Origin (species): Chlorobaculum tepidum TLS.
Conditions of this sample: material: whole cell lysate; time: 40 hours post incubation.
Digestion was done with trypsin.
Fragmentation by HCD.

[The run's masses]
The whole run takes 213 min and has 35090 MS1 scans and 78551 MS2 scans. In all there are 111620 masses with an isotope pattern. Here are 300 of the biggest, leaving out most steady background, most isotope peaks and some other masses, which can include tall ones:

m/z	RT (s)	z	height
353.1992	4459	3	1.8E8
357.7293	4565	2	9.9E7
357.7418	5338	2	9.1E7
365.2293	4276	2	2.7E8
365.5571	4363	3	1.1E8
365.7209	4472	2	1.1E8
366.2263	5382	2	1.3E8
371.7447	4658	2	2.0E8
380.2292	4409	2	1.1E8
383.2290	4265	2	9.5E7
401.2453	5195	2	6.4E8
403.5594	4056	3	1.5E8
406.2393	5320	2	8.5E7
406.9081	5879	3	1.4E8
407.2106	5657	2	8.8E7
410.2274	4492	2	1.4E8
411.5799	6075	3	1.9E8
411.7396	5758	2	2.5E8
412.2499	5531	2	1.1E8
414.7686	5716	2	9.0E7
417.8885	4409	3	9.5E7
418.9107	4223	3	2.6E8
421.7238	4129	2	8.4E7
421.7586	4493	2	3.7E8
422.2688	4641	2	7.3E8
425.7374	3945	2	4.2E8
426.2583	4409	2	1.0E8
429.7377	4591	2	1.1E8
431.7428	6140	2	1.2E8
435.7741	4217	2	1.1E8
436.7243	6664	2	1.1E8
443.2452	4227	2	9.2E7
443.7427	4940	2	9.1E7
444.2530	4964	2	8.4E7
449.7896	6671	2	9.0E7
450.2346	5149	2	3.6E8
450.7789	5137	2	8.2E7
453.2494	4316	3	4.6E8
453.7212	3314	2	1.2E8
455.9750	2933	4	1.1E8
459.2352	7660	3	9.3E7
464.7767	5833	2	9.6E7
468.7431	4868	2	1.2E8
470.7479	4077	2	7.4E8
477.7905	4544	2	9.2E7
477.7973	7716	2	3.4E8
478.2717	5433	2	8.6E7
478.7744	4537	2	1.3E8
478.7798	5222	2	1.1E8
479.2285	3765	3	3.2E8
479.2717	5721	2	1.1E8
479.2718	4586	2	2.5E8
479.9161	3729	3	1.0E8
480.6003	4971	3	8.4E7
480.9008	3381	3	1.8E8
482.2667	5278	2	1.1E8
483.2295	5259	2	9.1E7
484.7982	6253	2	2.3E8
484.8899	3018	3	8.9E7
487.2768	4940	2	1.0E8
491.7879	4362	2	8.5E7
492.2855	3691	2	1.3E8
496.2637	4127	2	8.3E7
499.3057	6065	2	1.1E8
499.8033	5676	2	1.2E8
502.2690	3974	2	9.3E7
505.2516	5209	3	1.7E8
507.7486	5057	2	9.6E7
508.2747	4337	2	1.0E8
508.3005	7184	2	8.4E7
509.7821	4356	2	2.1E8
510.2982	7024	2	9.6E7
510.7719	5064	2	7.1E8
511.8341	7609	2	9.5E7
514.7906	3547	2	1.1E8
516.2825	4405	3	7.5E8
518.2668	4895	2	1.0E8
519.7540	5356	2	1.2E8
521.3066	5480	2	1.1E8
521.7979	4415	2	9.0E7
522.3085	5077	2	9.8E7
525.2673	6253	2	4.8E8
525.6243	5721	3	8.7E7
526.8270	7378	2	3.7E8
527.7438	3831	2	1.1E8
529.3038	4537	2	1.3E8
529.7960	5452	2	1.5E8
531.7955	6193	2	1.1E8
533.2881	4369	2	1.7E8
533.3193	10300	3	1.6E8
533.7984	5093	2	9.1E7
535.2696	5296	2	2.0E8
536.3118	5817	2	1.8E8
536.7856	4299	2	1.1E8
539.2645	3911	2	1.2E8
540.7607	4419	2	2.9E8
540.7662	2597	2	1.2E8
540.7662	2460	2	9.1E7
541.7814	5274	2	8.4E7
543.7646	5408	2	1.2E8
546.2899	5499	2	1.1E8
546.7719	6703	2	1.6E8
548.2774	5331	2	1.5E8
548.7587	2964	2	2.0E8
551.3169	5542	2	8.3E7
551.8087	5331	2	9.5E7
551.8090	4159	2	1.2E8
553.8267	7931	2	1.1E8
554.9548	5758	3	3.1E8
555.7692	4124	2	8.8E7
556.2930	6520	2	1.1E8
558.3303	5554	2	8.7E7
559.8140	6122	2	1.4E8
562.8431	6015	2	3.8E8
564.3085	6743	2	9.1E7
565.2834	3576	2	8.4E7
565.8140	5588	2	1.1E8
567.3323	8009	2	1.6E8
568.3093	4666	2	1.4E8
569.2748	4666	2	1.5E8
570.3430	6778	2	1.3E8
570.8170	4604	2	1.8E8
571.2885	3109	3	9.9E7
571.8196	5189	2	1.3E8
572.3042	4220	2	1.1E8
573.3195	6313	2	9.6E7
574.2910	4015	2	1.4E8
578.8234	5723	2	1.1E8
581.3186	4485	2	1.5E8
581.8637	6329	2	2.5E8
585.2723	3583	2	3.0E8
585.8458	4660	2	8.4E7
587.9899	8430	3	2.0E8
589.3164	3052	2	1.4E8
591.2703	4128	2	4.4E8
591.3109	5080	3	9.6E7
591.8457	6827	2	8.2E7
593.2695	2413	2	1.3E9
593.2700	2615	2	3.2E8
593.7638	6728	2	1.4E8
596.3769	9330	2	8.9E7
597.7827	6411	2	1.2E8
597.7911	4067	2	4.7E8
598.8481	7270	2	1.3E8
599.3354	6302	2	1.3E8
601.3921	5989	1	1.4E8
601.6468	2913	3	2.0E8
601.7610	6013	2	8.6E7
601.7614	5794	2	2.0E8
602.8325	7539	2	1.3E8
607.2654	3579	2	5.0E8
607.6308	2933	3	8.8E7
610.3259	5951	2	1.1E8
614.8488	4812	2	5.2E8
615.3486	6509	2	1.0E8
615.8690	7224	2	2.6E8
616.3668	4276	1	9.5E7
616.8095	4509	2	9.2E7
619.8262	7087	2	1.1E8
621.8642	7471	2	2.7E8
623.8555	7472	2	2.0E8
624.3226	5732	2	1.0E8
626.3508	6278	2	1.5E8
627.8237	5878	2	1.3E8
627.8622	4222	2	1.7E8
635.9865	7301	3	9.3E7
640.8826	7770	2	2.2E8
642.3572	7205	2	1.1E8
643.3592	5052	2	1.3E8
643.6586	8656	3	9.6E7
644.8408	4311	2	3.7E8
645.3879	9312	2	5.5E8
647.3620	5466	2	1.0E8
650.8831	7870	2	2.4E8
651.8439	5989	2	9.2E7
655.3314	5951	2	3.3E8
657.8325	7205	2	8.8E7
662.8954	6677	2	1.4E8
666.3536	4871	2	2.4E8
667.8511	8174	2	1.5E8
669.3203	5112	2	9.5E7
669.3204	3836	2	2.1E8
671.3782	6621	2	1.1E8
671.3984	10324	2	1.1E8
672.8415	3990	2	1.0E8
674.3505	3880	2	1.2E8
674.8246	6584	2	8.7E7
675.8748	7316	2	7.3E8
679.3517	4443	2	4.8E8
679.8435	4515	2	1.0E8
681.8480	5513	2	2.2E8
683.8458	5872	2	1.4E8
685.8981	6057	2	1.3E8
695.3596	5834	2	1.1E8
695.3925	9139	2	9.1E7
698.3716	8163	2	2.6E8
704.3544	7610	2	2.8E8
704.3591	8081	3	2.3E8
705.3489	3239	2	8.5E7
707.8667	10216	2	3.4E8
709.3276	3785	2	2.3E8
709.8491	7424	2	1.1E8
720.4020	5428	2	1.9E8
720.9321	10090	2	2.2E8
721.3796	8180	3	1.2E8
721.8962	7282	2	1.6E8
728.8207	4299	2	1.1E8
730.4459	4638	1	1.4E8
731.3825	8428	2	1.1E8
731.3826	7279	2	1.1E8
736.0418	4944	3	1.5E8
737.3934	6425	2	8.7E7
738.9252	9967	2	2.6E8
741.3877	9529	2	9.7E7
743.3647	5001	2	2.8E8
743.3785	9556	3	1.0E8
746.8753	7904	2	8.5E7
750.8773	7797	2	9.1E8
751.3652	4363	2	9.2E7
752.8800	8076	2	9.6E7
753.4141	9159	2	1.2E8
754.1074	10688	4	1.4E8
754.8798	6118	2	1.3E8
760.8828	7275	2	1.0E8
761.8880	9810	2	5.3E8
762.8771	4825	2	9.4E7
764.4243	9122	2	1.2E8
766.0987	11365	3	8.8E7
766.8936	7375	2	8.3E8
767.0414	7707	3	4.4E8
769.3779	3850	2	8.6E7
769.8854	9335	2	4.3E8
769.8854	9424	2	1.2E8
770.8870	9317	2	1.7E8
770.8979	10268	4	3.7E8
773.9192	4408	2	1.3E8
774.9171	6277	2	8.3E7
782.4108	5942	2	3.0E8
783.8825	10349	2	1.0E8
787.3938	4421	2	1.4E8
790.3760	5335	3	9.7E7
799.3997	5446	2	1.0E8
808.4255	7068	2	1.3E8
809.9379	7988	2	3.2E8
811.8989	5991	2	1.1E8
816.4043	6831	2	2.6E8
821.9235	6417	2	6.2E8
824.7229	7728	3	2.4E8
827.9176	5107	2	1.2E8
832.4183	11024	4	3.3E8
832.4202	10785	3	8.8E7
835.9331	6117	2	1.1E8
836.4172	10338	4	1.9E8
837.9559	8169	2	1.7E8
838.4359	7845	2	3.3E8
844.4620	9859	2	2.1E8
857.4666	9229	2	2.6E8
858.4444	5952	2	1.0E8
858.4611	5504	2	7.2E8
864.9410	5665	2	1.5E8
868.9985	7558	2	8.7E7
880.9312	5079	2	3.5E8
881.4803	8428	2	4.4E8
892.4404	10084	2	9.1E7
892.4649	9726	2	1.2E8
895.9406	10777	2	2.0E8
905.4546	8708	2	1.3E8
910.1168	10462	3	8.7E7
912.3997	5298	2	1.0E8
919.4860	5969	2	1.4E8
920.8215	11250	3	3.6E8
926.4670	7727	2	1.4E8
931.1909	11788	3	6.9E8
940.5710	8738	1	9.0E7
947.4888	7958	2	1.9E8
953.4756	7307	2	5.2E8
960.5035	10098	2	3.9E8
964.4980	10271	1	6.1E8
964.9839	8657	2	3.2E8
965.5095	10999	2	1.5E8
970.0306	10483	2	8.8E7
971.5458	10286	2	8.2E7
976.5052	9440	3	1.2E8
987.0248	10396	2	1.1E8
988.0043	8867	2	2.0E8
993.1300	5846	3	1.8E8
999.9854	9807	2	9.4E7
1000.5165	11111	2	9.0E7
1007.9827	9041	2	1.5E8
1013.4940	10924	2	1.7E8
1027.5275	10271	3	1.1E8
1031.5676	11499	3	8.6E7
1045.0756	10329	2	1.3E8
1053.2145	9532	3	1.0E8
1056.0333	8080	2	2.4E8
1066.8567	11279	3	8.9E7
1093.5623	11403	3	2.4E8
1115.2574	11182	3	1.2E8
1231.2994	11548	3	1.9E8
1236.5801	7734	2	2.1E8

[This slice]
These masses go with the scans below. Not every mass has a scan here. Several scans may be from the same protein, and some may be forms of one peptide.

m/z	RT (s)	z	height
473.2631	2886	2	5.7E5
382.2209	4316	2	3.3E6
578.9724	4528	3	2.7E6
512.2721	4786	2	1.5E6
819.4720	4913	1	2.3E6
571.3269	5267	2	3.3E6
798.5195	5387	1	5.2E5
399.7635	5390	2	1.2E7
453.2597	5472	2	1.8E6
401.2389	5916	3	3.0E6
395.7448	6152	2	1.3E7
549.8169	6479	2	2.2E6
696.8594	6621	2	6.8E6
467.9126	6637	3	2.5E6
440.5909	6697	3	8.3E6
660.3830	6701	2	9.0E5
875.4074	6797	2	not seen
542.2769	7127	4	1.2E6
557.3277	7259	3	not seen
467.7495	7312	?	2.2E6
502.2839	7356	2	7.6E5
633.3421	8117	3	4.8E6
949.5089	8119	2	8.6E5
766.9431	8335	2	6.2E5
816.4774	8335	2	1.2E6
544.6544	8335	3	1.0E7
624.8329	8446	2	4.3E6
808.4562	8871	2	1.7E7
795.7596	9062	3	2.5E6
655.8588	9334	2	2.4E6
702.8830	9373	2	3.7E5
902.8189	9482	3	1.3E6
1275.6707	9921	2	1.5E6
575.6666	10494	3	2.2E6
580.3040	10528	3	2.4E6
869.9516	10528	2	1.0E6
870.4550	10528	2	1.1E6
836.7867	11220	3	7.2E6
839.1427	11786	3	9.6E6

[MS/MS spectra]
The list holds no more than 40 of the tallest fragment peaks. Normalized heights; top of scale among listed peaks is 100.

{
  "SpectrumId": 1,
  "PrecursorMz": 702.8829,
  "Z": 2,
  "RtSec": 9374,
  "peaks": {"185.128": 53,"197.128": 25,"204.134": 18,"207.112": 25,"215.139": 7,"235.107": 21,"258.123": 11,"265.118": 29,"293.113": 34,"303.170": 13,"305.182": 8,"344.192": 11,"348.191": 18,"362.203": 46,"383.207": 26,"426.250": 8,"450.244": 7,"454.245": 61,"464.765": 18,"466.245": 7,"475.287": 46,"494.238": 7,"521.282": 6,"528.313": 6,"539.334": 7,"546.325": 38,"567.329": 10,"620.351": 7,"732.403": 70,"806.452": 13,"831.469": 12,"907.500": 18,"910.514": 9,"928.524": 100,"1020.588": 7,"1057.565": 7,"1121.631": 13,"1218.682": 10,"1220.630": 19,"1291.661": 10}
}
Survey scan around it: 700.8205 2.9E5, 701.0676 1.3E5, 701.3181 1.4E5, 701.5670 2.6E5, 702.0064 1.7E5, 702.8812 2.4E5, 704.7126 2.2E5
Potential peptides:
1. WPTLTSVVFQAR | 0.99
Protein: Ferrous iron transport protein B (feoB-2, Q8KGB2)
Fragment matches:
907.500  y8
1121.631  y10
806.452  y7
1218.682  y11
1020.588  y9
620.351  y5
521.282  y4

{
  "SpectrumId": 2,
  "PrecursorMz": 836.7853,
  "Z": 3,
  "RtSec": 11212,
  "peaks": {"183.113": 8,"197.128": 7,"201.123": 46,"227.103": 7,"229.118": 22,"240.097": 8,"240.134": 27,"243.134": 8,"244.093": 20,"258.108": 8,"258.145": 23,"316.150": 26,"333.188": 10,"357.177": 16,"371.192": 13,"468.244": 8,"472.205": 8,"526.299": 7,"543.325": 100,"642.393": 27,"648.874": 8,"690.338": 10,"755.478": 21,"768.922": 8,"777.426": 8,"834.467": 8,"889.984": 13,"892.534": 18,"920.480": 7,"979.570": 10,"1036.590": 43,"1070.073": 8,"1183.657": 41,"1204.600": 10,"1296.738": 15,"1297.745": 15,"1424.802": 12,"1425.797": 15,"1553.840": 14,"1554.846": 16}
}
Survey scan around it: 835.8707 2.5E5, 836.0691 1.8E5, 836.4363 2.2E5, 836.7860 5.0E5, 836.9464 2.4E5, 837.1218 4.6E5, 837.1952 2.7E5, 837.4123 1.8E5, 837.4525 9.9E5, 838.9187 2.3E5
Potential peptides:
1. GISIDLDQLEQLFGSHIVPISAR | 0.99
Protein: Ferrous iron transport protein B (feoB-2, Q8KGB2)
Fragment matches:
543.325  y5
201.123  internal-IS
1036.590  y10
1183.657  y11
642.393  y6
240.134  b3-H2O
316.150  internal-SID
258.145  b3
229.118  internal-ID
755.478  y7
244.093  internal-DQ
892.534  y8
357.177  internal-LDQ
1554.846  y14 isotope
1297.745  y12 isotope
1296.738  y12
1425.797  y13 isotope
1553.840  y14
371.192  internal-QLE
1424.802  y13
979.570  y9
333.188  y3
243.134  internal-LE
240.097  internal-EQ-H2O
648.874  y12^2
183.113  internal-IS-H2O
258.108  internal-EQ
468.244  b5-H2O
472.205  internal-DLDQ
777.426  y14^2
197.128  internal-VP
526.299  y5-NH3

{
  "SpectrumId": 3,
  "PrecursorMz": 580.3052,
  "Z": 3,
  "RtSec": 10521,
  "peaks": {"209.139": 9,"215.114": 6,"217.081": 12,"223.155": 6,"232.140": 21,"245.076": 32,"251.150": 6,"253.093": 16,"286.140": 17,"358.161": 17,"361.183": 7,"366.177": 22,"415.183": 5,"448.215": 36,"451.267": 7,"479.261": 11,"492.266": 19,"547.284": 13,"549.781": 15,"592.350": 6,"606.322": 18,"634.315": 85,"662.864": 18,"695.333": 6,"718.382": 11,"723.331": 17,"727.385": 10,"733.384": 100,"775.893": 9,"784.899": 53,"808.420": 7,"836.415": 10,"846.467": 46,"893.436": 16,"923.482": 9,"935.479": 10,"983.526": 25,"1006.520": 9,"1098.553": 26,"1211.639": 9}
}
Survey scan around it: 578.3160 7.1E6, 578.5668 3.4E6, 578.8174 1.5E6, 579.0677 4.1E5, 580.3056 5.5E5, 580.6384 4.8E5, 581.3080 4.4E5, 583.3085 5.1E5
Potential peptides:
1. GLDELLDHIVSVSEGR | 0.99
Protein: Ferrous iron transport protein B (feoB-2, Q8KGB2)
Fragment matches:
733.384  y7
634.315  y6
784.899  y14^2
846.467  y8
448.215  y4
245.076  internal-DE
1098.553  y10
983.526  y9
366.177  internal-LDH
232.140  y2
492.266  y9^2
662.864  y12^2
606.322  y11^2
358.161  internal-LDE
286.140  b3
893.436  b8
253.093  internal-DH
549.781  y10^2
547.284  y5
217.081  internal-SE
718.382  y13-H2O^2
479.261  internal-LLDH
727.385  y13^2
1211.639  y11
1006.520  b9
775.893  y14-H2O^2
361.183  y3
223.155  internal-HI-CO
251.150  internal-HI
215.114  y2-NH3
415.183  b4

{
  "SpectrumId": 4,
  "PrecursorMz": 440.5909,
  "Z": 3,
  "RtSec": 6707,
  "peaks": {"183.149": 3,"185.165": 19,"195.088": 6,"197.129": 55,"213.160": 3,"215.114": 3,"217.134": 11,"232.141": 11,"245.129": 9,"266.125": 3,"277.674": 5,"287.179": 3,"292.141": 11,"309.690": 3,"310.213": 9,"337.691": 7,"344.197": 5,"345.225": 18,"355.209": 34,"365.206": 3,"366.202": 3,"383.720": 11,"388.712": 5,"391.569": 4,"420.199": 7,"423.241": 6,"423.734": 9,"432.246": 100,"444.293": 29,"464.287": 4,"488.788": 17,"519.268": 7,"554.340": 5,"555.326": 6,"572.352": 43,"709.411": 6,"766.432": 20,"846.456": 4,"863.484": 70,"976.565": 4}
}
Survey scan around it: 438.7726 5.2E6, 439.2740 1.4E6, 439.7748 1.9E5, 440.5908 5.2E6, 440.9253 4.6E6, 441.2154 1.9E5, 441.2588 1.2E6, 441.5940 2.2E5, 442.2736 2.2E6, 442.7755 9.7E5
Potential peptides:
1. FPVIPGHQVIGR | 0.99
Protein: Alcohol dehydrogenase, zinc-containing (CT1275, Q8KCY2)
Fragment matches:
432.246  y8^2
863.484  y8
197.129  internal-PV
572.352  y5
355.209  y6^2
444.293  y4
766.432  y7
185.165  internal-VI-CO
345.225  y3
488.788  y9^2
217.134  a2
292.141  internal-PGH
232.141  y2
383.720  y7^2
423.734  y8-NH3^2
310.213  internal-PVI
245.129  b2
519.268  internal-PGHQV
420.199  internal-PGHQ
555.326  y5-NH3
709.411  y6
195.088  internal-GH
344.197  b3
391.569  y11^3
976.565  y9
846.456  y8-NH3
464.287  internal-PVIPG
266.125  internal-HQ
215.114  y2-NH3
213.160  internal-VI

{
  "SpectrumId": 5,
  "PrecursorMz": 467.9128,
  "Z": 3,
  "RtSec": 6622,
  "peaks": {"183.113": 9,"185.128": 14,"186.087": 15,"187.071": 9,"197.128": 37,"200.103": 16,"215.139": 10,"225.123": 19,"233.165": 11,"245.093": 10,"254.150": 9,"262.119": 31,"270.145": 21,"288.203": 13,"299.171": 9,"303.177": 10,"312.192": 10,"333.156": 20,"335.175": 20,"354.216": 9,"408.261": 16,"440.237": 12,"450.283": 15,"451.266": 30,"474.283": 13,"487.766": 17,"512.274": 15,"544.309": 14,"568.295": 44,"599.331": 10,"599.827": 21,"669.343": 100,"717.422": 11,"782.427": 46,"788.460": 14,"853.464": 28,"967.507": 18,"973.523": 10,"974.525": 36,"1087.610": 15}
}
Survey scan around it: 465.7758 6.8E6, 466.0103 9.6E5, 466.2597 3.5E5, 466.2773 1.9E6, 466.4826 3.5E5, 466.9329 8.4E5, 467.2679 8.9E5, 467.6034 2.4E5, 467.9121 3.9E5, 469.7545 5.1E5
Potential peptides:
1. SSLFNALTGAHQR | 0.99
Protein: Ferrous iron transport protein B (feoB-2, Q8KGB2)
Fragment matches:
669.343  y6
782.427  y7
568.295  y5
853.464  y8
270.145  b3-H2O
333.156  internal-FNA
335.175  y6^2
967.507  y9
440.237  y3
303.177  y2
299.171  internal-NAL

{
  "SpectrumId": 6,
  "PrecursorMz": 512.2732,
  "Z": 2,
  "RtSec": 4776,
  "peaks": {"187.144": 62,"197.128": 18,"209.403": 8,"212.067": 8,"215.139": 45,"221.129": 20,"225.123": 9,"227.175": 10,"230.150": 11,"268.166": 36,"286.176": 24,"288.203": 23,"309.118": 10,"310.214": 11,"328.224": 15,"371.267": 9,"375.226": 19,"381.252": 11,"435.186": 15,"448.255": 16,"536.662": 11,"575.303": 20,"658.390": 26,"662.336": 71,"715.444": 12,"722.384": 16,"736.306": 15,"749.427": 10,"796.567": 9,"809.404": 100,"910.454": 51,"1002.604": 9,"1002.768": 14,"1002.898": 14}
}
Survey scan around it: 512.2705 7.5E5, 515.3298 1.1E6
Potential peptides:
1. ITFSAEVEK | 0.99
Protein: Ferrous iron transport protein B (feoB-2, Q8KGB2)
Fragment matches:
809.404  y7
662.336  y6
187.144  a2
910.454  y8
215.139  b2
575.303  y5
375.226  y3
197.128  b2-H2O
435.186  internal-FSAE

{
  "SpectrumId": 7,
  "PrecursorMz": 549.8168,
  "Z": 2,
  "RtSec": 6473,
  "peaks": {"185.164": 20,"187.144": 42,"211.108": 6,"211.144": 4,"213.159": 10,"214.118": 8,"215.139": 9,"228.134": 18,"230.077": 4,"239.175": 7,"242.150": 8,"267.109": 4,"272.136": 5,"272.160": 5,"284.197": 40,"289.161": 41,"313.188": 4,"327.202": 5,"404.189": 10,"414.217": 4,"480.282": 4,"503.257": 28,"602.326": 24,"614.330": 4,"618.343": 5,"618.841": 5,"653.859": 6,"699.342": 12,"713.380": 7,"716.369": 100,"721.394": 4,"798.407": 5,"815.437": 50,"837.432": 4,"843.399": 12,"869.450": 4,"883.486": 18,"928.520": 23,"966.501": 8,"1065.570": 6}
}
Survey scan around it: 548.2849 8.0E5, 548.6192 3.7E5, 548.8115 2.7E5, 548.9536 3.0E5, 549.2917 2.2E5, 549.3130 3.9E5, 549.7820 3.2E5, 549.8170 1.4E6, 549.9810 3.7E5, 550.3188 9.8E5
Potential peptides:
1. GILVNVVDNR | 0.99
Protein: precorrin-2 dehydrogenase (CT2239, Q8KAC4)
Fragment matches:
716.369  y6
815.437  y7
289.161  y2
284.197  b3
503.257  y4
602.326  y5
928.520  y8
185.164  internal-LV-CO
699.342  y6-NH3
213.159  internal-LV
404.189  y3
214.118  internal-VN
327.202  internal-LVN
272.136  y2-NH3
798.407  y7-NH3
313.188  internal-VNV
230.077  internal-DN
480.282  b5-NH3

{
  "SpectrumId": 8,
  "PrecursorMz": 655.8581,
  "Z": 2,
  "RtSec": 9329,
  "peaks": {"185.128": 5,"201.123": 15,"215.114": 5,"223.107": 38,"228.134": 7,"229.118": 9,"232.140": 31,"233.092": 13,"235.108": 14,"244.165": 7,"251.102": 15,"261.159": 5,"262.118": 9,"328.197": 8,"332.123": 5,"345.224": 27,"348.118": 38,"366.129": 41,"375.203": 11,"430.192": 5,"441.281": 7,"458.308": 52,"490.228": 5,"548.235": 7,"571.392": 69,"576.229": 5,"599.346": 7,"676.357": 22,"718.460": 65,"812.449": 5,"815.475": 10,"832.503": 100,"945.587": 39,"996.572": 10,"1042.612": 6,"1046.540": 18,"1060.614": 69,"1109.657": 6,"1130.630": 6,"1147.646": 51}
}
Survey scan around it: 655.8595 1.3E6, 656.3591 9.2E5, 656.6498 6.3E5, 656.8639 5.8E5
Potential peptides:
1. YSDLNFILLGR | 0.99
Protein: D-alanyl-D-alanine carboxypeptidease, putative (CT0324, Q8KFK2)
Fragment matches:
832.503  y7
1060.614  y9
571.392  y5
718.460  y6
458.308  y4
1147.646  y10
366.129  b3
945.587  y8
348.118  b3-H2O
223.107  a2
232.140  y2
345.224  y3
201.123  internal-DL-CO
251.102  b2
233.092  b2-H2O
375.203  internal-LNF
815.475  y7-NH3
262.118  internal-NF
229.118  internal-DL
328.197  y3-NH3
228.134  internal-LN
441.281  y4-NH3
1130.630  y10-NH3
1042.612  y9-H2O
576.229  b5-NH3
215.114  y2-NH3
490.228  internal-DLNF
261.159  internal-FI
430.192  internal-SDLN

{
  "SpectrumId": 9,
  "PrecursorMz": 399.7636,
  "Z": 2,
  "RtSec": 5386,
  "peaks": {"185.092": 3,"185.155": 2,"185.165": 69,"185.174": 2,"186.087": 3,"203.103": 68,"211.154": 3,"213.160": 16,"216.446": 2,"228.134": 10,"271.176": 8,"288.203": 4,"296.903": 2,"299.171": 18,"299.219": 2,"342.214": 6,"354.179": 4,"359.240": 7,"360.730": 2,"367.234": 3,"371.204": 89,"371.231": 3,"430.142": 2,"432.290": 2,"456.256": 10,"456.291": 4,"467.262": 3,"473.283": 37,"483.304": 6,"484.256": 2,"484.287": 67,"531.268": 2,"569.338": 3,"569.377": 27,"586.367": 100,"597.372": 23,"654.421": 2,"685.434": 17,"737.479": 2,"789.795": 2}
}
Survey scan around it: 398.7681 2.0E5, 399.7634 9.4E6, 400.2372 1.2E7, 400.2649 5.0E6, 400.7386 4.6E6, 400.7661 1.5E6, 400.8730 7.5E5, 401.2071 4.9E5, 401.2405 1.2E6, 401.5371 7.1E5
Potential peptides:
1. LVINAIR | 0.99
Protein: Alcohol dehydrogenase, zinc-containing (CT1275, Q8KCY2)
Fragment matches:
586.367  y5
185.165  a2
473.283  y4
299.171  internal-INA
685.434  y6
213.160  b2
456.256  y4-NH3
228.134  internal-IN
271.176  y2-NH3
359.240  y3
342.214  y3-NH3
288.203  y2
186.087  internal-NA
569.338  y5-NH3

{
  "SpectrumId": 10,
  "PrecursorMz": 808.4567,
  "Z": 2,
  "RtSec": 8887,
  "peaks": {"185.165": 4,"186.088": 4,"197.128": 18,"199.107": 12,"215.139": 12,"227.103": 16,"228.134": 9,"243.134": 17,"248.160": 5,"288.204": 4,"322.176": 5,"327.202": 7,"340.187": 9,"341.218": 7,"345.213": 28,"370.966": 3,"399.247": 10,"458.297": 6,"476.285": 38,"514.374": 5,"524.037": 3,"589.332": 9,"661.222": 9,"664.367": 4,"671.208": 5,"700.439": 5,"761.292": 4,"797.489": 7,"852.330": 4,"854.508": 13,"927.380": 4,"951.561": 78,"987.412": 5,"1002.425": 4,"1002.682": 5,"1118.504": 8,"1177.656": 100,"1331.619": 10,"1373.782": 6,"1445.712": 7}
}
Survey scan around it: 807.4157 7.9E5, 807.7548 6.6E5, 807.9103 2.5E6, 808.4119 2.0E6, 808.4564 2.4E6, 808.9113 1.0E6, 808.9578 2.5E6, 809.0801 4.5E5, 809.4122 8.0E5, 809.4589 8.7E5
Potential peptides:
1. ELPVPEPGPGEILLR | 0.99
Protein: Alcohol dehydrogenase, zinc-containing (CT1275, Q8KCY2)
Fragment matches:
1177.656  y11
951.561  y9
476.285  y9^2
197.128  internal-PV
243.134  b2
227.103  internal-PE
854.508  y8
215.139  a2
199.107  internal-PE-CO
399.247  y7^2
589.332  y11^2
340.187  b3
797.489  y7
1373.782  y13
700.439  y6
514.374  y4
322.176  b3-H2O
288.204  y2

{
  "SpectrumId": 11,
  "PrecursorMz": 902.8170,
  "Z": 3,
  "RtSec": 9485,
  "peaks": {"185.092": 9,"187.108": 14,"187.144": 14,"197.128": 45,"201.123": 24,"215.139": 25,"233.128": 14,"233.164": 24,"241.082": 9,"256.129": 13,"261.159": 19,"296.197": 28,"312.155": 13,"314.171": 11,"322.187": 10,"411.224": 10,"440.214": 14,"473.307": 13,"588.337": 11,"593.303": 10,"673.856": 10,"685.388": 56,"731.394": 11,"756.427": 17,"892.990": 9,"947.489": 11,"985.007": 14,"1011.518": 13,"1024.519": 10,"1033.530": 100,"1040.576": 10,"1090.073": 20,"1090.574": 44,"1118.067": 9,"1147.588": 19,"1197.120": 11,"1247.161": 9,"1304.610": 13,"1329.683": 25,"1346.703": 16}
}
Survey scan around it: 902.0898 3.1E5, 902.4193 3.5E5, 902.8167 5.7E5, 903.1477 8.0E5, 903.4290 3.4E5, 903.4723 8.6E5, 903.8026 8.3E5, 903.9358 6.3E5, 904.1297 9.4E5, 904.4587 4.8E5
Potential peptides:
1. ITVVDLPGTYSLTPYSPEEIVTRR | 0.90
Protein: Ferrous iron transport protein B (feoB-2, Q8KGB2)
Fragment matches:
1033.530  y18^2
197.128  b2-H2O
1090.574  y19^2 isotope
296.197  b3-H2O
215.139  b2
1329.683  y11-NH3
201.123  internal-TV
1090.073  y19^2
1147.588  y20^2
1346.703  y11
187.144  a2
985.007  y17^2
256.129  internal-PGT
314.171  internal-VVD
1197.120  y21^2
947.489  y16-H2O^2
673.856  y11^2
1024.519  y18-H2O^2
185.092  internal-SP

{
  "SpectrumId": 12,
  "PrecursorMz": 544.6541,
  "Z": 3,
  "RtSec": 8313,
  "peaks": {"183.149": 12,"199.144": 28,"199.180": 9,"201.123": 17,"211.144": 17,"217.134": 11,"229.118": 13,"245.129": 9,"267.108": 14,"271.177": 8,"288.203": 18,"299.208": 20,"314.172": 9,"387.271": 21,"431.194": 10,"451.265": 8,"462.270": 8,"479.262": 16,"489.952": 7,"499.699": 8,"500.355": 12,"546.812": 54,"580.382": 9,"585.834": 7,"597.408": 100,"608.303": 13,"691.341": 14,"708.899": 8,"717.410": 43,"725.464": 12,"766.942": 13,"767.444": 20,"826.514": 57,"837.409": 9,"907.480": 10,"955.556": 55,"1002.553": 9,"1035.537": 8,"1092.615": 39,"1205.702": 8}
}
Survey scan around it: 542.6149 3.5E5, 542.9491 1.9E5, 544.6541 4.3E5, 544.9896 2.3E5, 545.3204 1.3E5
Potential peptides:
1. VVDLLHETQPLVLR | 0.99
Protein: Alcohol dehydrogenase, zinc-containing (CT1275, Q8KCY2)
Fragment matches:
597.408  y5
826.514  y7
955.556  y8
546.812  y9^2
717.410  y12^2
1092.615  y9
199.144  b2
387.271  y3
299.208  y5^2
767.444  y13^2 isotope
288.203  y2
211.144  internal-PL
201.123  internal-DL-CO
479.262  internal-DLLH
267.108  internal-HE
766.942  y13^2
229.118  internal-DL
500.355  y4
725.464  y6
183.149  internal-PL-CO
907.480  b8
580.382  y5-NH3
314.172  b3
1205.702  y10
708.899  y12-NH3^2
1035.537  b9
271.177  y2-NH3

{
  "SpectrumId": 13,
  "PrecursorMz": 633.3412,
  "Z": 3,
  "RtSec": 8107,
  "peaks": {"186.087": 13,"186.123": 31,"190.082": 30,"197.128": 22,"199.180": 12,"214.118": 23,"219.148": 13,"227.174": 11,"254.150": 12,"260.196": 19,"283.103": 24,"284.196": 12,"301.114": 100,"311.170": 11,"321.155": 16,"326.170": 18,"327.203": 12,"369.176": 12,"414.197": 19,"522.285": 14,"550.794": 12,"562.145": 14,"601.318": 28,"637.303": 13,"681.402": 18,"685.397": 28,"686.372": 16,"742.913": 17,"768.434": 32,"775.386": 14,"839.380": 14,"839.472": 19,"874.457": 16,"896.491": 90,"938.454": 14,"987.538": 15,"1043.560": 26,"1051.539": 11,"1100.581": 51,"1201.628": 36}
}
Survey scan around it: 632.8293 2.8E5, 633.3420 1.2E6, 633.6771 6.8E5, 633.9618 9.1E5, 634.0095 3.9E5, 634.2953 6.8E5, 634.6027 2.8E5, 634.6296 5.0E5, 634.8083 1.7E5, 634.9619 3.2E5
Potential peptides:
1. DGQILGLTGFGASGHQVLK | 0.99
Protein: Alcohol dehydrogenase, zinc-containing (CT1275, Q8KCY2)
Fragment matches:
301.114  b3
896.491  y9
1100.581  y11
1201.628  y12
768.434  y7
601.318  y12^2
1043.560  y10
283.103  b3-H2O
414.197  b4
260.196  y2
839.472  y8
681.402  y6
742.913  y15^2
686.372  y14^2
522.285  y10^2
186.087  internal-GQ
284.196  internal-ILG
550.794  y11^2
199.180  internal-IL-CO
227.174  internal-IL

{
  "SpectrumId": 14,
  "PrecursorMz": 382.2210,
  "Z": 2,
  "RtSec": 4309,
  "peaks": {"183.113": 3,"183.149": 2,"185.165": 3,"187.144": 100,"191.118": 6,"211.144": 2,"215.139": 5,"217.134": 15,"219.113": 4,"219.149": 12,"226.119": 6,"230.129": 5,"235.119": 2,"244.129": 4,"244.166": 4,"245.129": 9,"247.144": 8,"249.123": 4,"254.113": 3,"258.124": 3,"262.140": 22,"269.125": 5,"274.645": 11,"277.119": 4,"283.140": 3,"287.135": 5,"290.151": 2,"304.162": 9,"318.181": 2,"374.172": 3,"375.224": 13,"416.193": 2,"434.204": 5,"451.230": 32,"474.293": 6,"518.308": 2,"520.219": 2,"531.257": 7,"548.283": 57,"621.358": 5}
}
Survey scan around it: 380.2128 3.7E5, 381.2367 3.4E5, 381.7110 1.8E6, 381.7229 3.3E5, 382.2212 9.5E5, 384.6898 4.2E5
Potential peptides:
1. AAFVIDK | 0.90
Protein: Ferrous iron transport protein B (feoB-2, Q8KGB2)
Fragment matches:
262.140  y2
375.224  y3
474.293  y4
621.358  y5
244.129  y2-H2O
290.151  b3

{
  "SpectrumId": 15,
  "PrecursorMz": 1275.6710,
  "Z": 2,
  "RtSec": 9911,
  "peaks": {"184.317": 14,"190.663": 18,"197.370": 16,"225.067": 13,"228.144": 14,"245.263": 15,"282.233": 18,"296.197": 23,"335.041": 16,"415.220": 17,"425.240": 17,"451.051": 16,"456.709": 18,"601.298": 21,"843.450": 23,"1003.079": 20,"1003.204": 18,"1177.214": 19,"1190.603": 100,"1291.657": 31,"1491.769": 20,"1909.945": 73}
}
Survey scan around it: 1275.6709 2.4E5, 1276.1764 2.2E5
Potential peptides:
1. ITVVDLPGTYSLTPYSPEEIVTR | 0.60
Protein: Ferrous iron transport protein B (feoB-2, Q8KGB2), if the peptide is right
Fragment matches:
1190.603  y10
1909.945  y17
1291.657  y11
296.197  b3-H2O
843.450  y7
1491.769  y13
425.240  internal-VDLP
415.220  internal-TVVD

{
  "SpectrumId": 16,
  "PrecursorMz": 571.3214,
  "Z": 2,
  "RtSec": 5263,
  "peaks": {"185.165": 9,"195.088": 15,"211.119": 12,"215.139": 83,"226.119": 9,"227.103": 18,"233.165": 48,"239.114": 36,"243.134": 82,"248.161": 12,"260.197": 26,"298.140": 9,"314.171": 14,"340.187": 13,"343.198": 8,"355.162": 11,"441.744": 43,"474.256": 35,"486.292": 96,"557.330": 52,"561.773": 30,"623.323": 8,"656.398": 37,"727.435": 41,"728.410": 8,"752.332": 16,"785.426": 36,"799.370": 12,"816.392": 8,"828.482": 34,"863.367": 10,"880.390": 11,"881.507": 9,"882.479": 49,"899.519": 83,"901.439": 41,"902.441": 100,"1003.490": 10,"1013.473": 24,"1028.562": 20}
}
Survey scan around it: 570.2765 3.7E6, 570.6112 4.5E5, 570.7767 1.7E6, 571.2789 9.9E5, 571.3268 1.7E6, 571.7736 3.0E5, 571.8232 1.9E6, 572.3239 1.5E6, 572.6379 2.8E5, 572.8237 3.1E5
Potential peptides:
1. IEATAVAPELK | 0.90
Protein: Ferrous iron transport protein B (feoB-2, Q8KGB2)
Fragment matches:
486.292  y4
899.519  y9
215.139  a2
243.134  b2
557.330  y5
727.435  y7
656.398  y6
828.482  y8
260.197  y2
1028.562  y10
227.103  internal-PE
314.171  b3
340.187  internal-PEL
298.140  internal-APE
881.507  y9-H2O
343.198  internal-ATAV

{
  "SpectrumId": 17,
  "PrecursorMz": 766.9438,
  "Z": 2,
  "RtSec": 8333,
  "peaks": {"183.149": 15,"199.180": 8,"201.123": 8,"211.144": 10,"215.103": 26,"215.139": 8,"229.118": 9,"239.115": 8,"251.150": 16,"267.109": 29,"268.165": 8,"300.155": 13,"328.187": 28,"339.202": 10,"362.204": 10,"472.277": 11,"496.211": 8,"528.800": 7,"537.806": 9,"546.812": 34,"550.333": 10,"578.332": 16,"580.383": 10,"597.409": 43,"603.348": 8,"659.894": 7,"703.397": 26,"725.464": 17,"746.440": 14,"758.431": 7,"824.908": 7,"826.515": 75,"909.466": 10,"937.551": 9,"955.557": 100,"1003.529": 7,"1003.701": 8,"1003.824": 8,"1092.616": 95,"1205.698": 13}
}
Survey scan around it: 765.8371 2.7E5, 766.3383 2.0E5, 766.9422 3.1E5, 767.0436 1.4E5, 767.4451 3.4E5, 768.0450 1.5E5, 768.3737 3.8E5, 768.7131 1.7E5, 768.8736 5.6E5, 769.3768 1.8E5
Against scan 12, the neutral mass is about 99.07 Da lighter. The two peak together, so the shorter may have broken off the longer in the ion source. Recurring here: that scan's y5, y6, y7, y8, y9, y9^2 and y10. Moved by the same mass: scan 12's b3 to 215.103 (b2 here).
Potential peptides:
1. VDLLHETQPLVLR | 0.99
Protein: Alcohol dehydrogenase, zinc-containing (CT1275, Q8KCY2)
Fragment matches:
955.557  y8
1092.616  y9
826.515  y7
597.409  y5
546.812  y9^2
267.109  internal-HE
328.187  b3
215.103  b2
725.464  y6
251.150  internal-LH
578.332  b5
183.149  internal-PL-CO
1205.698  y10
211.144  internal-PL
580.383  y5-NH3
339.202  internal-QPL
550.333  a5
537.806  y9-H2O^2
229.118  internal-DL
937.551  y8-H2O
201.123  internal-DL-CO
239.115  internal-HE-CO
496.211  internal-HETQ
603.348  y10^2
659.894  y11^2
758.431  prec-NH3^2

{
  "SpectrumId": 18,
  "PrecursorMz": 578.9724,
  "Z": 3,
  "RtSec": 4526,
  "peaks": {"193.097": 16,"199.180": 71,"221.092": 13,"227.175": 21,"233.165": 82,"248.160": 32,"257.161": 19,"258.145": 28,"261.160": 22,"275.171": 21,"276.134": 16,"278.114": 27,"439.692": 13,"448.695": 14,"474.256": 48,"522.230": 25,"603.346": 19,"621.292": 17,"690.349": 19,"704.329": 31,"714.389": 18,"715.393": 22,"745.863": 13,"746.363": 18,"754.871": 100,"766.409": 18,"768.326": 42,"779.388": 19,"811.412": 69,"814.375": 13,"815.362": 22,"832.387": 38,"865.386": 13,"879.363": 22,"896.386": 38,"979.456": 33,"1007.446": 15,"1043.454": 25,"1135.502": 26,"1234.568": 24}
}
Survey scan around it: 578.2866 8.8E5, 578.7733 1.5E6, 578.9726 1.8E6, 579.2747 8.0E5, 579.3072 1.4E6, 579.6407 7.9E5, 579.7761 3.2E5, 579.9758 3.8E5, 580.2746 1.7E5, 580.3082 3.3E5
Potential peptides:
1. LLENDREVYTQVQK | 0.90
Protein: Ferrous iron transport protein B (feoB-2, Q8KGB2)
Fragment matches:
754.871  y12^2
199.180  a2
811.412  y13^2
258.145  y2-NH3
227.175  b2
275.171  y2
257.161  y2-H2O
690.349  y11^2
603.346  y5
746.363  y12-NH3^2
766.409  y6
745.863  y12-H2O^2
Probable second peptide in the scan: IFQM(ox)M(ox)PETK, charge 2, m/z 578.77; its peaks: y2 248.160, b2 261.160, y4 474.256, y5 621.292, y6 768.326, y7 896.386, y8 1043.454

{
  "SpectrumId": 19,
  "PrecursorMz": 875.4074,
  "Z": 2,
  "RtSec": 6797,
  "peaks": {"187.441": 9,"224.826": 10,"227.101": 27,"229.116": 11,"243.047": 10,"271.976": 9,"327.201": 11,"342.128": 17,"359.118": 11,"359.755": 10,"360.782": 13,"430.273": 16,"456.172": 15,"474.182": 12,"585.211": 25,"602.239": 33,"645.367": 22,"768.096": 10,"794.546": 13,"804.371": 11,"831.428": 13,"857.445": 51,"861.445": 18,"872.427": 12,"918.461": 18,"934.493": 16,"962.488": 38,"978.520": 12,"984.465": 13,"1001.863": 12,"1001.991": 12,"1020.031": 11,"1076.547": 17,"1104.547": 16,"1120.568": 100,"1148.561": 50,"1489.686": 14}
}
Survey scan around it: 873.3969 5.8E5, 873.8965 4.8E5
Potential peptides:
1. LREFVSETWPEDNQ | 0.90
Protein: precorrin-2 dehydrogenase (CT2239, Q8KAC4)
Fragment matches:
1120.568  a9
1148.561  b9
962.488  b8
602.239  y5
585.211  y5-NH3
645.367  b5
861.445  b7
342.128  internal-PED
934.493  a8
456.172  internal-PEDN
1489.686  b12
359.118  y3-NH3

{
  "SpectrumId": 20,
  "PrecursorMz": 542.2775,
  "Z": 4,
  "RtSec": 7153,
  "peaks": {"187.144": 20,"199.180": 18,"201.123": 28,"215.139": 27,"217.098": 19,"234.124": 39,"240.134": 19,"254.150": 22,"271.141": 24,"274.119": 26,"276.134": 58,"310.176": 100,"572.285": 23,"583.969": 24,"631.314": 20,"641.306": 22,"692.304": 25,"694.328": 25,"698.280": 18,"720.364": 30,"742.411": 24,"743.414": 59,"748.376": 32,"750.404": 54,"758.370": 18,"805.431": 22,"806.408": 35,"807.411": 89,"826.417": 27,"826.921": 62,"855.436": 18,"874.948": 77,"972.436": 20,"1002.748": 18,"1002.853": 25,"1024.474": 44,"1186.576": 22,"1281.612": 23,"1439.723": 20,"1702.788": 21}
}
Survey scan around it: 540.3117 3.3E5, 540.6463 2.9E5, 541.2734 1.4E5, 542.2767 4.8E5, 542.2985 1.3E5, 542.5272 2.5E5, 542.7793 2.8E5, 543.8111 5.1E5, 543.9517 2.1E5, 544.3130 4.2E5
Potential peptides:
1. VGNFPGVTIEKHEGYLDYK | 0.99
Protein: Ferrous iron transport protein B (feoB-2, Q8KGB2)
Fragment matches:
310.176  y2
874.948  y15^2
1024.474  y8
748.376  y12^2
826.417  y14^2
271.141  b3
572.285  b6
1281.612  y10
254.150  internal-PGV
641.306  y10^2
758.370  y6

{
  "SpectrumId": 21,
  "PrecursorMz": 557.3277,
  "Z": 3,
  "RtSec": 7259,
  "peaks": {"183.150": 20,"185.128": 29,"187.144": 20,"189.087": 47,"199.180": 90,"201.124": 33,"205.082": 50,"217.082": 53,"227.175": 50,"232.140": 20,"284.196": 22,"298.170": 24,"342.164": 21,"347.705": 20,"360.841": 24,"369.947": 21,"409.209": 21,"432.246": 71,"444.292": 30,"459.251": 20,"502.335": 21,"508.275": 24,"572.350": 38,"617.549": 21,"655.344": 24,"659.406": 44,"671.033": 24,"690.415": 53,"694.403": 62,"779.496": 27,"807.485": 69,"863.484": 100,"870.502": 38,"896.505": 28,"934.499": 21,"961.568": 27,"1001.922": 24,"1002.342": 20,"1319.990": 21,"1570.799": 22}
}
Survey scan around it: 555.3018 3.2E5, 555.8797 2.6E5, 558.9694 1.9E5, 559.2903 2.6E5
Against scan 4, this peptide measures about 350.21 Da heavier. Shared peaks include that scan's y2, y4, y5, y8 and y8^2. Shifted by that mass: that scan's b3 to 694.403 (b6 here).
Potential peptides:
1. PPRFPVIPGHQVIGR | 0.99
Protein: Alcohol dehydrogenase, zinc-containing (CT1275, Q8KCY2)
Fragment matches:
863.484  y8
432.246  y8^2
807.485  b7
694.403  b6
572.350  y5
444.292  y4
961.568  b9
779.496  a7
298.170  b5^2
347.705  b6^2
232.140  y2

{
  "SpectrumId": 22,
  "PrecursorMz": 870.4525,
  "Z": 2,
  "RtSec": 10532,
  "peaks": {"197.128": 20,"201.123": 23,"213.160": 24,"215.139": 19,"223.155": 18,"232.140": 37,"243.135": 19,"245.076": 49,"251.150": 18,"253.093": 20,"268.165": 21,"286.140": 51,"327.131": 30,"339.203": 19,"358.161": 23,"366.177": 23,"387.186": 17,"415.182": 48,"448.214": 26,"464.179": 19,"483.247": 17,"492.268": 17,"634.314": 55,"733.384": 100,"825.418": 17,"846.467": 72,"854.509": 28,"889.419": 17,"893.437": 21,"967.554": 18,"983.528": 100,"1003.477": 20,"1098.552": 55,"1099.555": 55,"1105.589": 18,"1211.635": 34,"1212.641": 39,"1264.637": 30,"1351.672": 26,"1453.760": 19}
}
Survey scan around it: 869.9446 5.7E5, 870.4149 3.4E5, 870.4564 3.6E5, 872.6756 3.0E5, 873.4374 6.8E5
Potential peptides:
1. GLDELLDHIVSVSEGR via the M+1 peak | 0.99
Protein: Ferrous iron transport protein B (feoB-2, Q8KGB2)
Fragment matches:
983.528  y9
733.384  y7
846.467  y8
1099.555  y10 isotope
634.314  y6
1098.552  y10
286.140  b3
245.076  internal-DE
415.182  b4
1212.641  y11 isotope
232.140  y2
1211.635  y11
448.214  y4
213.160  internal-IV
366.177  internal-LDH
358.161  internal-LDE
893.437  b8
253.093  internal-DH
215.139  internal-EL-CO
1453.760  y13
243.135  internal-EL
1105.589  b10
223.155  internal-HI-CO
251.150  internal-HI
492.268  y9^2
387.186  a4

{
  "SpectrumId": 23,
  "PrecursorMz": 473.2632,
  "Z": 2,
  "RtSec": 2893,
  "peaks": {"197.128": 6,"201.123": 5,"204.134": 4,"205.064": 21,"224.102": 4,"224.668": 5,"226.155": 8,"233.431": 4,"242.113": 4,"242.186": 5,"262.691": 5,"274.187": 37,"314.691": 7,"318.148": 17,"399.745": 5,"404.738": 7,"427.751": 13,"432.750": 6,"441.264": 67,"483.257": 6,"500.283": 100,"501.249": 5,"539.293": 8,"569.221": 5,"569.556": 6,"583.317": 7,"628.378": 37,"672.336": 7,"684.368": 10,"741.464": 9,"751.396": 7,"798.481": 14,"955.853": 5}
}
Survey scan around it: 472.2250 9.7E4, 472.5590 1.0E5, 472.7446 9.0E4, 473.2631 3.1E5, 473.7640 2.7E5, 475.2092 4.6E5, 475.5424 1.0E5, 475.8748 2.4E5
Potential peptides:
1. M(ox)GLKPEVR | 0.99
Protein: Alcohol dehydrogenase, zinc-containing (CT1275, Q8KCY2)
Fragment matches:
500.283  y4
441.264  prec-CH4SO^2
628.378  y5
274.187  y2
205.064  b2
318.148  b3
798.481  y7
741.464  y6
226.155  internal-KP
314.691  y5^2
672.336  b6
483.257  y4-NH3
399.745  y7^2
242.186  internal-LK

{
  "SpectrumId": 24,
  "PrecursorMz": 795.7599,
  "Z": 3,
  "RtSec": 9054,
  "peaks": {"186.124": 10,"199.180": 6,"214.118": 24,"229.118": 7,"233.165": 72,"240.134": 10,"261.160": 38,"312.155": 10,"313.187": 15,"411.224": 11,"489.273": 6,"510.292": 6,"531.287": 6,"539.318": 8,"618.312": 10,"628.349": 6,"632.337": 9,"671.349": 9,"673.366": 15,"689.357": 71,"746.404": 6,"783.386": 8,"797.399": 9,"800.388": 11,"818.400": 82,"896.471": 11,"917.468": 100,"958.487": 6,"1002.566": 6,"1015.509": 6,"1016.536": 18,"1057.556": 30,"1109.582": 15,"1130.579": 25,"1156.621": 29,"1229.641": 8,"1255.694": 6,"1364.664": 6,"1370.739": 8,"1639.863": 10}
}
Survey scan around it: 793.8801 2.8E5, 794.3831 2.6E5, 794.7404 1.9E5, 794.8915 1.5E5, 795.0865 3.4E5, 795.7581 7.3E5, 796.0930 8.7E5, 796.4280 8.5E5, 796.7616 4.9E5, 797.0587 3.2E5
Potential peptides:
1. FIIDEKPDVVVNVVEGTNLER | 0.99
Protein: Ferrous iron transport protein B (feoB-2, Q8KGB2)
Fragment matches:
917.468  y8
818.400  y7
233.165  a2
689.357  y6
261.160  b2
1057.556  b9
1156.621  b10
1130.579  y10
214.118  internal-VN
1016.536  y9
313.187  internal-VVN
411.224  internal-PDVV
800.388  y7-H2O
312.155  internal-PDV
1639.863  y15
186.124  internal-VN-CO
618.312  b5
632.337  y5
671.349  y6-H2O
1229.641  y11
229.118  internal-ID
510.292  internal-PDVVV
489.273  b4
531.287  y4
746.404  b6
1255.694  b11
958.487  b8
628.349  b11^2

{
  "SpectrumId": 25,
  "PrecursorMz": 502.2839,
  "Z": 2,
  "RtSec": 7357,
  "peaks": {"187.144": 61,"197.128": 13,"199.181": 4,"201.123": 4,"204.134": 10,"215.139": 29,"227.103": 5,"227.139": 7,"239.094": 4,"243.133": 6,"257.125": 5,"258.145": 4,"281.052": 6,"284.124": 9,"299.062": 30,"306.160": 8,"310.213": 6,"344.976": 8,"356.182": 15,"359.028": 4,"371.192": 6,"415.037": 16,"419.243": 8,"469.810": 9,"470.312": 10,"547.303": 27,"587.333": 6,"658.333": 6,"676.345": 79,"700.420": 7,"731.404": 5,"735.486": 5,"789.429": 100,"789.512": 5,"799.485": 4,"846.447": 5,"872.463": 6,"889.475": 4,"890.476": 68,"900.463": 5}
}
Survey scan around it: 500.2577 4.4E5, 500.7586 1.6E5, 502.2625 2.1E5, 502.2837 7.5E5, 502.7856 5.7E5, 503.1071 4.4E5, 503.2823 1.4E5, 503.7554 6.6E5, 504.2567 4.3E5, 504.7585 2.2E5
Potential peptides:
1. ITIEQLMR | 0.99
Protein: D-alanyl-D-alanine carboxypeptidease, putative (CT0324, Q8KFK2)
Fragment matches:
789.429  y6
676.345  y5
890.476  y7
187.144  a2
215.139  b2
547.303  y4
197.128  b2-H2O
419.243  y3
306.160  y2
310.213  b3-H2O
658.333  y5-H2O
872.463  y7-H2O
243.133  internal-IE
371.192  internal-IEQ

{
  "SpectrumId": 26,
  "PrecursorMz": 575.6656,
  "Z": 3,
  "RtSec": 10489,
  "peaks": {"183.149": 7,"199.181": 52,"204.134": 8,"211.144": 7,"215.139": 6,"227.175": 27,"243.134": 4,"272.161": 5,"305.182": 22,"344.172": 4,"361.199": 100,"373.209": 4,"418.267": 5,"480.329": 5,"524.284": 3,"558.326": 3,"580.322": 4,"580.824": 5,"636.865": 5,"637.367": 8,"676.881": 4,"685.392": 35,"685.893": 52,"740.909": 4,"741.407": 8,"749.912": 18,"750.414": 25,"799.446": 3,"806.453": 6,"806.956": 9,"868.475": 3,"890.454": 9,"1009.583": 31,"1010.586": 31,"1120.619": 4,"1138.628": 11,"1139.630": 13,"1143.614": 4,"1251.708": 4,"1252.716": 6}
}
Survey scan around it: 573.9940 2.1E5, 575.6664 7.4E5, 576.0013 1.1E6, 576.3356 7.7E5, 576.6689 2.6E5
Potential peptides:
1. LLEPLIRPLGFDWR | 0.99
Protein: Ferrous iron transport protein B (feoB-2, Q8KGB2)
Fragment matches:
361.199  y2
685.893  y11^2 isotope
199.181  a2
685.392  y11^2
227.175  b2
750.414  y12^2 isotope
749.912  y12^2
806.956  y13^2 isotope
890.454  y7
211.144  internal-PL
183.149  internal-PL-CO
806.453  y13^2
215.139  internal-LE-CO
580.824  y9^2 isotope
636.865  y10^2
480.329  internal-PLIR
676.881  y11-NH3^2
344.172  y2-NH3
580.322  y9^2
243.134  internal-LE
740.909  y12-H2O^2

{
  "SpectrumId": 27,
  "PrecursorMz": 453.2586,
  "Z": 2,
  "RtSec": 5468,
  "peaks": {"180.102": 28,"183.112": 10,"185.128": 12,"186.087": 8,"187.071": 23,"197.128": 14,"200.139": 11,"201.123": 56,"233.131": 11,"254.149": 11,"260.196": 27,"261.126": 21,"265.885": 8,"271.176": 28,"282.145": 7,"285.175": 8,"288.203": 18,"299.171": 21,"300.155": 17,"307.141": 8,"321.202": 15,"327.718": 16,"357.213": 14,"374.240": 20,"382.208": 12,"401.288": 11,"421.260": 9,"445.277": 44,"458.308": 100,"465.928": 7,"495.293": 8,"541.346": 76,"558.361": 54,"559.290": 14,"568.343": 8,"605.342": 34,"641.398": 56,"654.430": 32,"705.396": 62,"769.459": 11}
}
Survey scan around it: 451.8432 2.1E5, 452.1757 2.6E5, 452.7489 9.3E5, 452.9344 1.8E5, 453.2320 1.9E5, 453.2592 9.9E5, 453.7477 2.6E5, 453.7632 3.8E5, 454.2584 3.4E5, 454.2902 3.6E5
Potential peptides:
1. SLM(ox)LANLK | 0.99
Protein: Alcohol dehydrogenase, zinc-containing (CT1275, Q8KCY2)
Fragment matches:
705.396  y6
641.398  y6-CH4SO
201.123  b2
558.361  y5
445.277  y4
260.196  y2
299.171  internal-LAN
374.240  y3
357.213  y3-NH3
183.112  b2-H2O
421.260  prec-CH4SO^2
Probable second peptide in the scan: ADLM(ox)GIIR, charge 2, m/z 452.75; its peaks: b2 187.071, y2 288.203, b3 300.155, y3 401.288, y4 458.308, y5 605.342

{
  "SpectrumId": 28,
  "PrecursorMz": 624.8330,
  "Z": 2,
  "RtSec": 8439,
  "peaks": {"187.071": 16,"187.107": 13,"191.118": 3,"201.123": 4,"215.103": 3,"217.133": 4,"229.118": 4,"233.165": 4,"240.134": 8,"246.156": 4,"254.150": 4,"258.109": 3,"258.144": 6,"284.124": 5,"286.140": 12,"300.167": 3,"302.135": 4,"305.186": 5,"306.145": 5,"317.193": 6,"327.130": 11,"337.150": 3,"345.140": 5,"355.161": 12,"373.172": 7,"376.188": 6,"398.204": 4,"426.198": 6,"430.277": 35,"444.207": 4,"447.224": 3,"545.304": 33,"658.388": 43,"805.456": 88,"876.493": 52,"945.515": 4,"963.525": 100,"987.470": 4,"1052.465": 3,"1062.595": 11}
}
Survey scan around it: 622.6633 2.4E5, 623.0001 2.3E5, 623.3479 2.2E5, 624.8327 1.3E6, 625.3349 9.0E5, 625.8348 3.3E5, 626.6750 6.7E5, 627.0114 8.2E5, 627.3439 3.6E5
Potential peptides:
1. ADVSAFLDIAAR | 0.99
Protein: Alcohol dehydrogenase, zinc-containing (CT1275, Q8KCY2)
Fragment matches:
963.525  y9
805.456  y7
876.493  y8
658.388  y6
430.277  y4
545.304  y5
187.071  b2
187.107  internal-VS
355.161  b4-H2O
286.140  b3
1062.595  y10
373.172  b4
258.144  a3
426.198  b5-H2O
317.193  y3
376.188  internal-FLD
284.124  internal-DVS-H2O
306.145  internal-SAF
229.118  internal-LD
201.123  internal-LD-CO
444.207  b5
945.515  y9-H2O
302.135  internal-DVS
246.156  y2
447.224  internal-AFLD
215.103  internal-DV
300.167  y3-NH3

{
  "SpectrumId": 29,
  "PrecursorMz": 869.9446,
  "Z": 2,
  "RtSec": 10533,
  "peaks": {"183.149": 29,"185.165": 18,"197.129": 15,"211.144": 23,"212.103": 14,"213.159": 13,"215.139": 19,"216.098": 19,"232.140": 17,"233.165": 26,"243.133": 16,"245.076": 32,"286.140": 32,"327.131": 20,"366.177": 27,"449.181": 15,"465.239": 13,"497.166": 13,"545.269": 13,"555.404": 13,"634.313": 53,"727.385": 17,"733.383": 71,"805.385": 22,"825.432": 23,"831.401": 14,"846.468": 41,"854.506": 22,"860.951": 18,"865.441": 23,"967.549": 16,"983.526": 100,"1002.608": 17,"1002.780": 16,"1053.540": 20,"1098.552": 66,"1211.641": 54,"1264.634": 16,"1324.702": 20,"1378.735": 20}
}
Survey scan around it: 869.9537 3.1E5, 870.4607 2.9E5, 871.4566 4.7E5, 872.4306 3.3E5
Same neutral mass as scan 3, in a different charge state and at about the same time. Shared peaks include scan 3's y2, y6, y7, y8, y9, y10, y11 and y13^2.
Potential peptides:
1. GLDELLDHIVSVSEGR | 0.90
Protein: Ferrous iron transport protein B (feoB-2, Q8KGB2)
Fragment matches:
983.526  y9
733.383  y7
1098.552  y10
1211.641  y11
634.313  y6
846.468  y8
286.140  b3
245.076  internal-DE
366.177  internal-LDH
215.139  internal-EL-CO
860.951  prec-H2O^2
185.165  internal-IV-CO
727.385  y13^2
232.140  y2
243.133  internal-EL
213.159  internal-IV

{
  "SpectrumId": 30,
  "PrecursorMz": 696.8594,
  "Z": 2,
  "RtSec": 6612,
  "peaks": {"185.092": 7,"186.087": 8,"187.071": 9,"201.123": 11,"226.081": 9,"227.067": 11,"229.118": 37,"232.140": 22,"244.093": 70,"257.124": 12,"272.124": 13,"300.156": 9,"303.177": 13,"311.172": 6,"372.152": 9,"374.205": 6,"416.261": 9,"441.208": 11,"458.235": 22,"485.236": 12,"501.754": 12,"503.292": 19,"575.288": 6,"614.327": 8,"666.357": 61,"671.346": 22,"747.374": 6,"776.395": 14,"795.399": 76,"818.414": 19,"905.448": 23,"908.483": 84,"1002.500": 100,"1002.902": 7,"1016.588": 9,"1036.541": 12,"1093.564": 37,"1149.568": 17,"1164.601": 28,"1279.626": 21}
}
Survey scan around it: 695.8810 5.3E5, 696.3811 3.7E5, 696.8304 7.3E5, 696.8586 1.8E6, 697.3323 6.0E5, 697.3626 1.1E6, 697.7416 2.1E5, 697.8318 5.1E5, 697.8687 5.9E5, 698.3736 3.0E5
Potential peptides:
1. IDAGQLEYSLAGR | 0.99
Protein: Ferrous iron transport protein B (feoB-2, Q8KGB2)
Fragment matches:
908.483  y8
795.399  y7
666.357  y6
229.118  b2
1093.564  y10
1164.601  y11
232.140  y2
1279.626  y12
503.292  y5
303.177  y3
485.236  b5
257.124  internal-AGQ
1036.541  y9
201.123  a2
372.152  internal-DAGQ
187.071  internal-DA
300.156  b3
416.261  y4
186.087  internal-GQ
Probable second peptide in the scan: DQFPSFGGVPEGR, charge 2, m/z 696.83; its peaks: b2 244.093, y4 458.235, y6 614.327, y7 671.346, y8 818.414, y9 905.448, y10 1002.500, y11 1149.568

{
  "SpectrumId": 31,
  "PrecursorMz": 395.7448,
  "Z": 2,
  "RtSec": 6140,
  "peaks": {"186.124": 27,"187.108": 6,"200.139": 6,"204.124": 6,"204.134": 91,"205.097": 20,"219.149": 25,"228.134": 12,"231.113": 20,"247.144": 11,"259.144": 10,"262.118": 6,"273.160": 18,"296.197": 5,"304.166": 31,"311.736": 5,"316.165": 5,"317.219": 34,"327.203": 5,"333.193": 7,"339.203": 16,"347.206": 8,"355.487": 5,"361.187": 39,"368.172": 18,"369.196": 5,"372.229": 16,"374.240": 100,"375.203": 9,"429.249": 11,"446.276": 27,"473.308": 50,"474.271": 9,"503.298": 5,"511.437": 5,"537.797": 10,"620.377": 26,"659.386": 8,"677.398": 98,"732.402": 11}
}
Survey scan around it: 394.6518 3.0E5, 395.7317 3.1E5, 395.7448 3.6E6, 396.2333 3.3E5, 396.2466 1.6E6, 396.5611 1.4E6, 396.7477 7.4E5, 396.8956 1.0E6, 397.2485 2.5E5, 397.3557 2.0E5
Potential peptides:
1. ILFVGGGK | 0.40
Protein: precorrin-2 dehydrogenase (CT2239, Q8KAC4), if the peptide is right
Fragment matches:
374.240  b3
677.398  y7
204.134  y2
473.308  b4
361.187  internal-FVGG
304.166  internal-FVG
186.124  y2-H2O
219.149  internal-FV-CO
339.203  y7^2
247.144  internal-FV
187.108  y2-NH3

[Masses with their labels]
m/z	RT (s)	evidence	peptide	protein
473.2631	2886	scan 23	M(ox)GLKPEVR	Alcohol dehydrogenase, zinc-containing (Q8KCY2)
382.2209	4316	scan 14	AAFVIDK	feoB-2
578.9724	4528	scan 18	LLENDREVYTQVQK	feoB-2
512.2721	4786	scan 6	ITFSAEVEK	feoB-2
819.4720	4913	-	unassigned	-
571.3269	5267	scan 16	IEATAVAPELK	feoB-2
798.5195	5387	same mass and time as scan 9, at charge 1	LVINAIR	Alcohol dehydrogenase, zinc-containing (Q8KCY2)
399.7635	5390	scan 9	LVINAIR	Alcohol dehydrogenase, zinc-containing (Q8KCY2)
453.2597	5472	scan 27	SLM(ox)LANLK	Alcohol dehydrogenase, zinc-containing (Q8KCY2)
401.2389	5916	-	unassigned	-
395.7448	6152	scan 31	ILFVGGGK (only a guess)	precorrin-2 dehydrogenase (Q8KAC4), if the peptide is right
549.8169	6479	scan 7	GILVNVVDNR	precorrin-2 dehydrogenase (Q8KAC4)
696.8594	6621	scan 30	IDAGQLEYSLAGR	feoB-2
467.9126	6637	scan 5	SSLFNALTGAHQR	feoB-2
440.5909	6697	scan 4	FPVIPGHQVIGR	Alcohol dehydrogenase, zinc-containing (Q8KCY2)
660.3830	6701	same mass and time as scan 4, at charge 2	FPVIPGHQVIGR	Alcohol dehydrogenase, zinc-containing (Q8KCY2)
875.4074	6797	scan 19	LREFVSETWPEDNQ	precorrin-2 dehydrogenase (Q8KAC4)
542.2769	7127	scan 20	VGNFPGVTIEKHEGYLDYK	feoB-2
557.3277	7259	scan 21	PPRFPVIPGHQVIGR	Alcohol dehydrogenase, zinc-containing (Q8KCY2)
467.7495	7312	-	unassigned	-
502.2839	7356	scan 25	ITIEQLMR	D-alanyl-D-alanine carboxypeptidease, putative (Q8KFK2)
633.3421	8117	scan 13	DGQILGLTGFGASGHQVLK	Alcohol dehydrogenase, zinc-containing (Q8KCY2)
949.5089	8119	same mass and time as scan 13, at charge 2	DGQILGLTGFGASGHQVLK	Alcohol dehydrogenase, zinc-containing (Q8KCY2)
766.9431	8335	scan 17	VDLLHETQPLVLR	Alcohol dehydrogenase, zinc-containing (Q8KCY2)
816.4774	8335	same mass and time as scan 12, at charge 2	VVDLLHETQPLVLR	Alcohol dehydrogenase, zinc-containing (Q8KCY2)
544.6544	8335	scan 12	VVDLLHETQPLVLR	Alcohol dehydrogenase, zinc-containing (Q8KCY2)
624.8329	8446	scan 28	ADVSAFLDIAAR	Alcohol dehydrogenase, zinc-containing (Q8KCY2)
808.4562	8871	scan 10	ELPVPEPGPGEILLR	Alcohol dehydrogenase, zinc-containing (Q8KCY2)
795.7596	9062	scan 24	FIIDEKPDVVVNVVEGTNLER	feoB-2
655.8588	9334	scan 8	YSDLNFILLGR	D-alanyl-D-alanine carboxypeptidease, putative (Q8KFK2)
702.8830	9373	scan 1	WPTLTSVVFQAR	feoB-2
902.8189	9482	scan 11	ITVVDLPGTYSLTPYSPEEIVTRR	feoB-2
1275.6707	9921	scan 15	ITVVDLPGTYSLTPYSPEEIVTR (uncertain)	feoB-2, if the peptide is right
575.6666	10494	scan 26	LLEPLIRPLGFDWR	feoB-2
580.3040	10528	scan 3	GLDELLDHIVSVSEGR	feoB-2
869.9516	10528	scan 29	GLDELLDHIVSVSEGR	feoB-2
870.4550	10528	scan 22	GLDELLDHIVSVSEGR via the M+1 peak	feoB-2
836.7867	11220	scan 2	GISIDLDQLEQLFGSHIVPISAR	feoB-2
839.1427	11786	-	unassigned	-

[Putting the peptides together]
- Scans 1, 2, 3, 5, 6, 11, 14, 16, 18, 20, 22, 24, 26, 29 and 30: 13 peptides of Ferrous iron transport protein B (feoB-2, Q8KGB2). These scans cover residues 20-51, 55-99, 128-150, 154-169, 177-185, 213-226, 383-389, 502-513, 557-567, 578-590 and 594-607 of its 712 residues. Scan 15 may belong here too.
- Scans 4, 9, 10, 12, 13, 17, 21, 23, 27 and 28: 10 peptides of Alcohol dehydrogenase, zinc-containing (CT1275, Q8KCY2). These scans cover residues 6-34, 54-68, 158-184, 253-259 and 292-311 of its 338 residues.
- Scans 7 and 19: 2 peptides of precorrin-2 dehydrogenase (CT2239, Q8KAC4). These scans cover residues 98-107 and 144-157 of its 157 residues. Scan 31 may belong here too.
- Scans 8 and 25: 2 peptides of D-alanyl-D-alanine carboxypeptidease, putative (CT0324, Q8KFK2). These scans cover residues 130-137 and 177-187 of its 380 residues.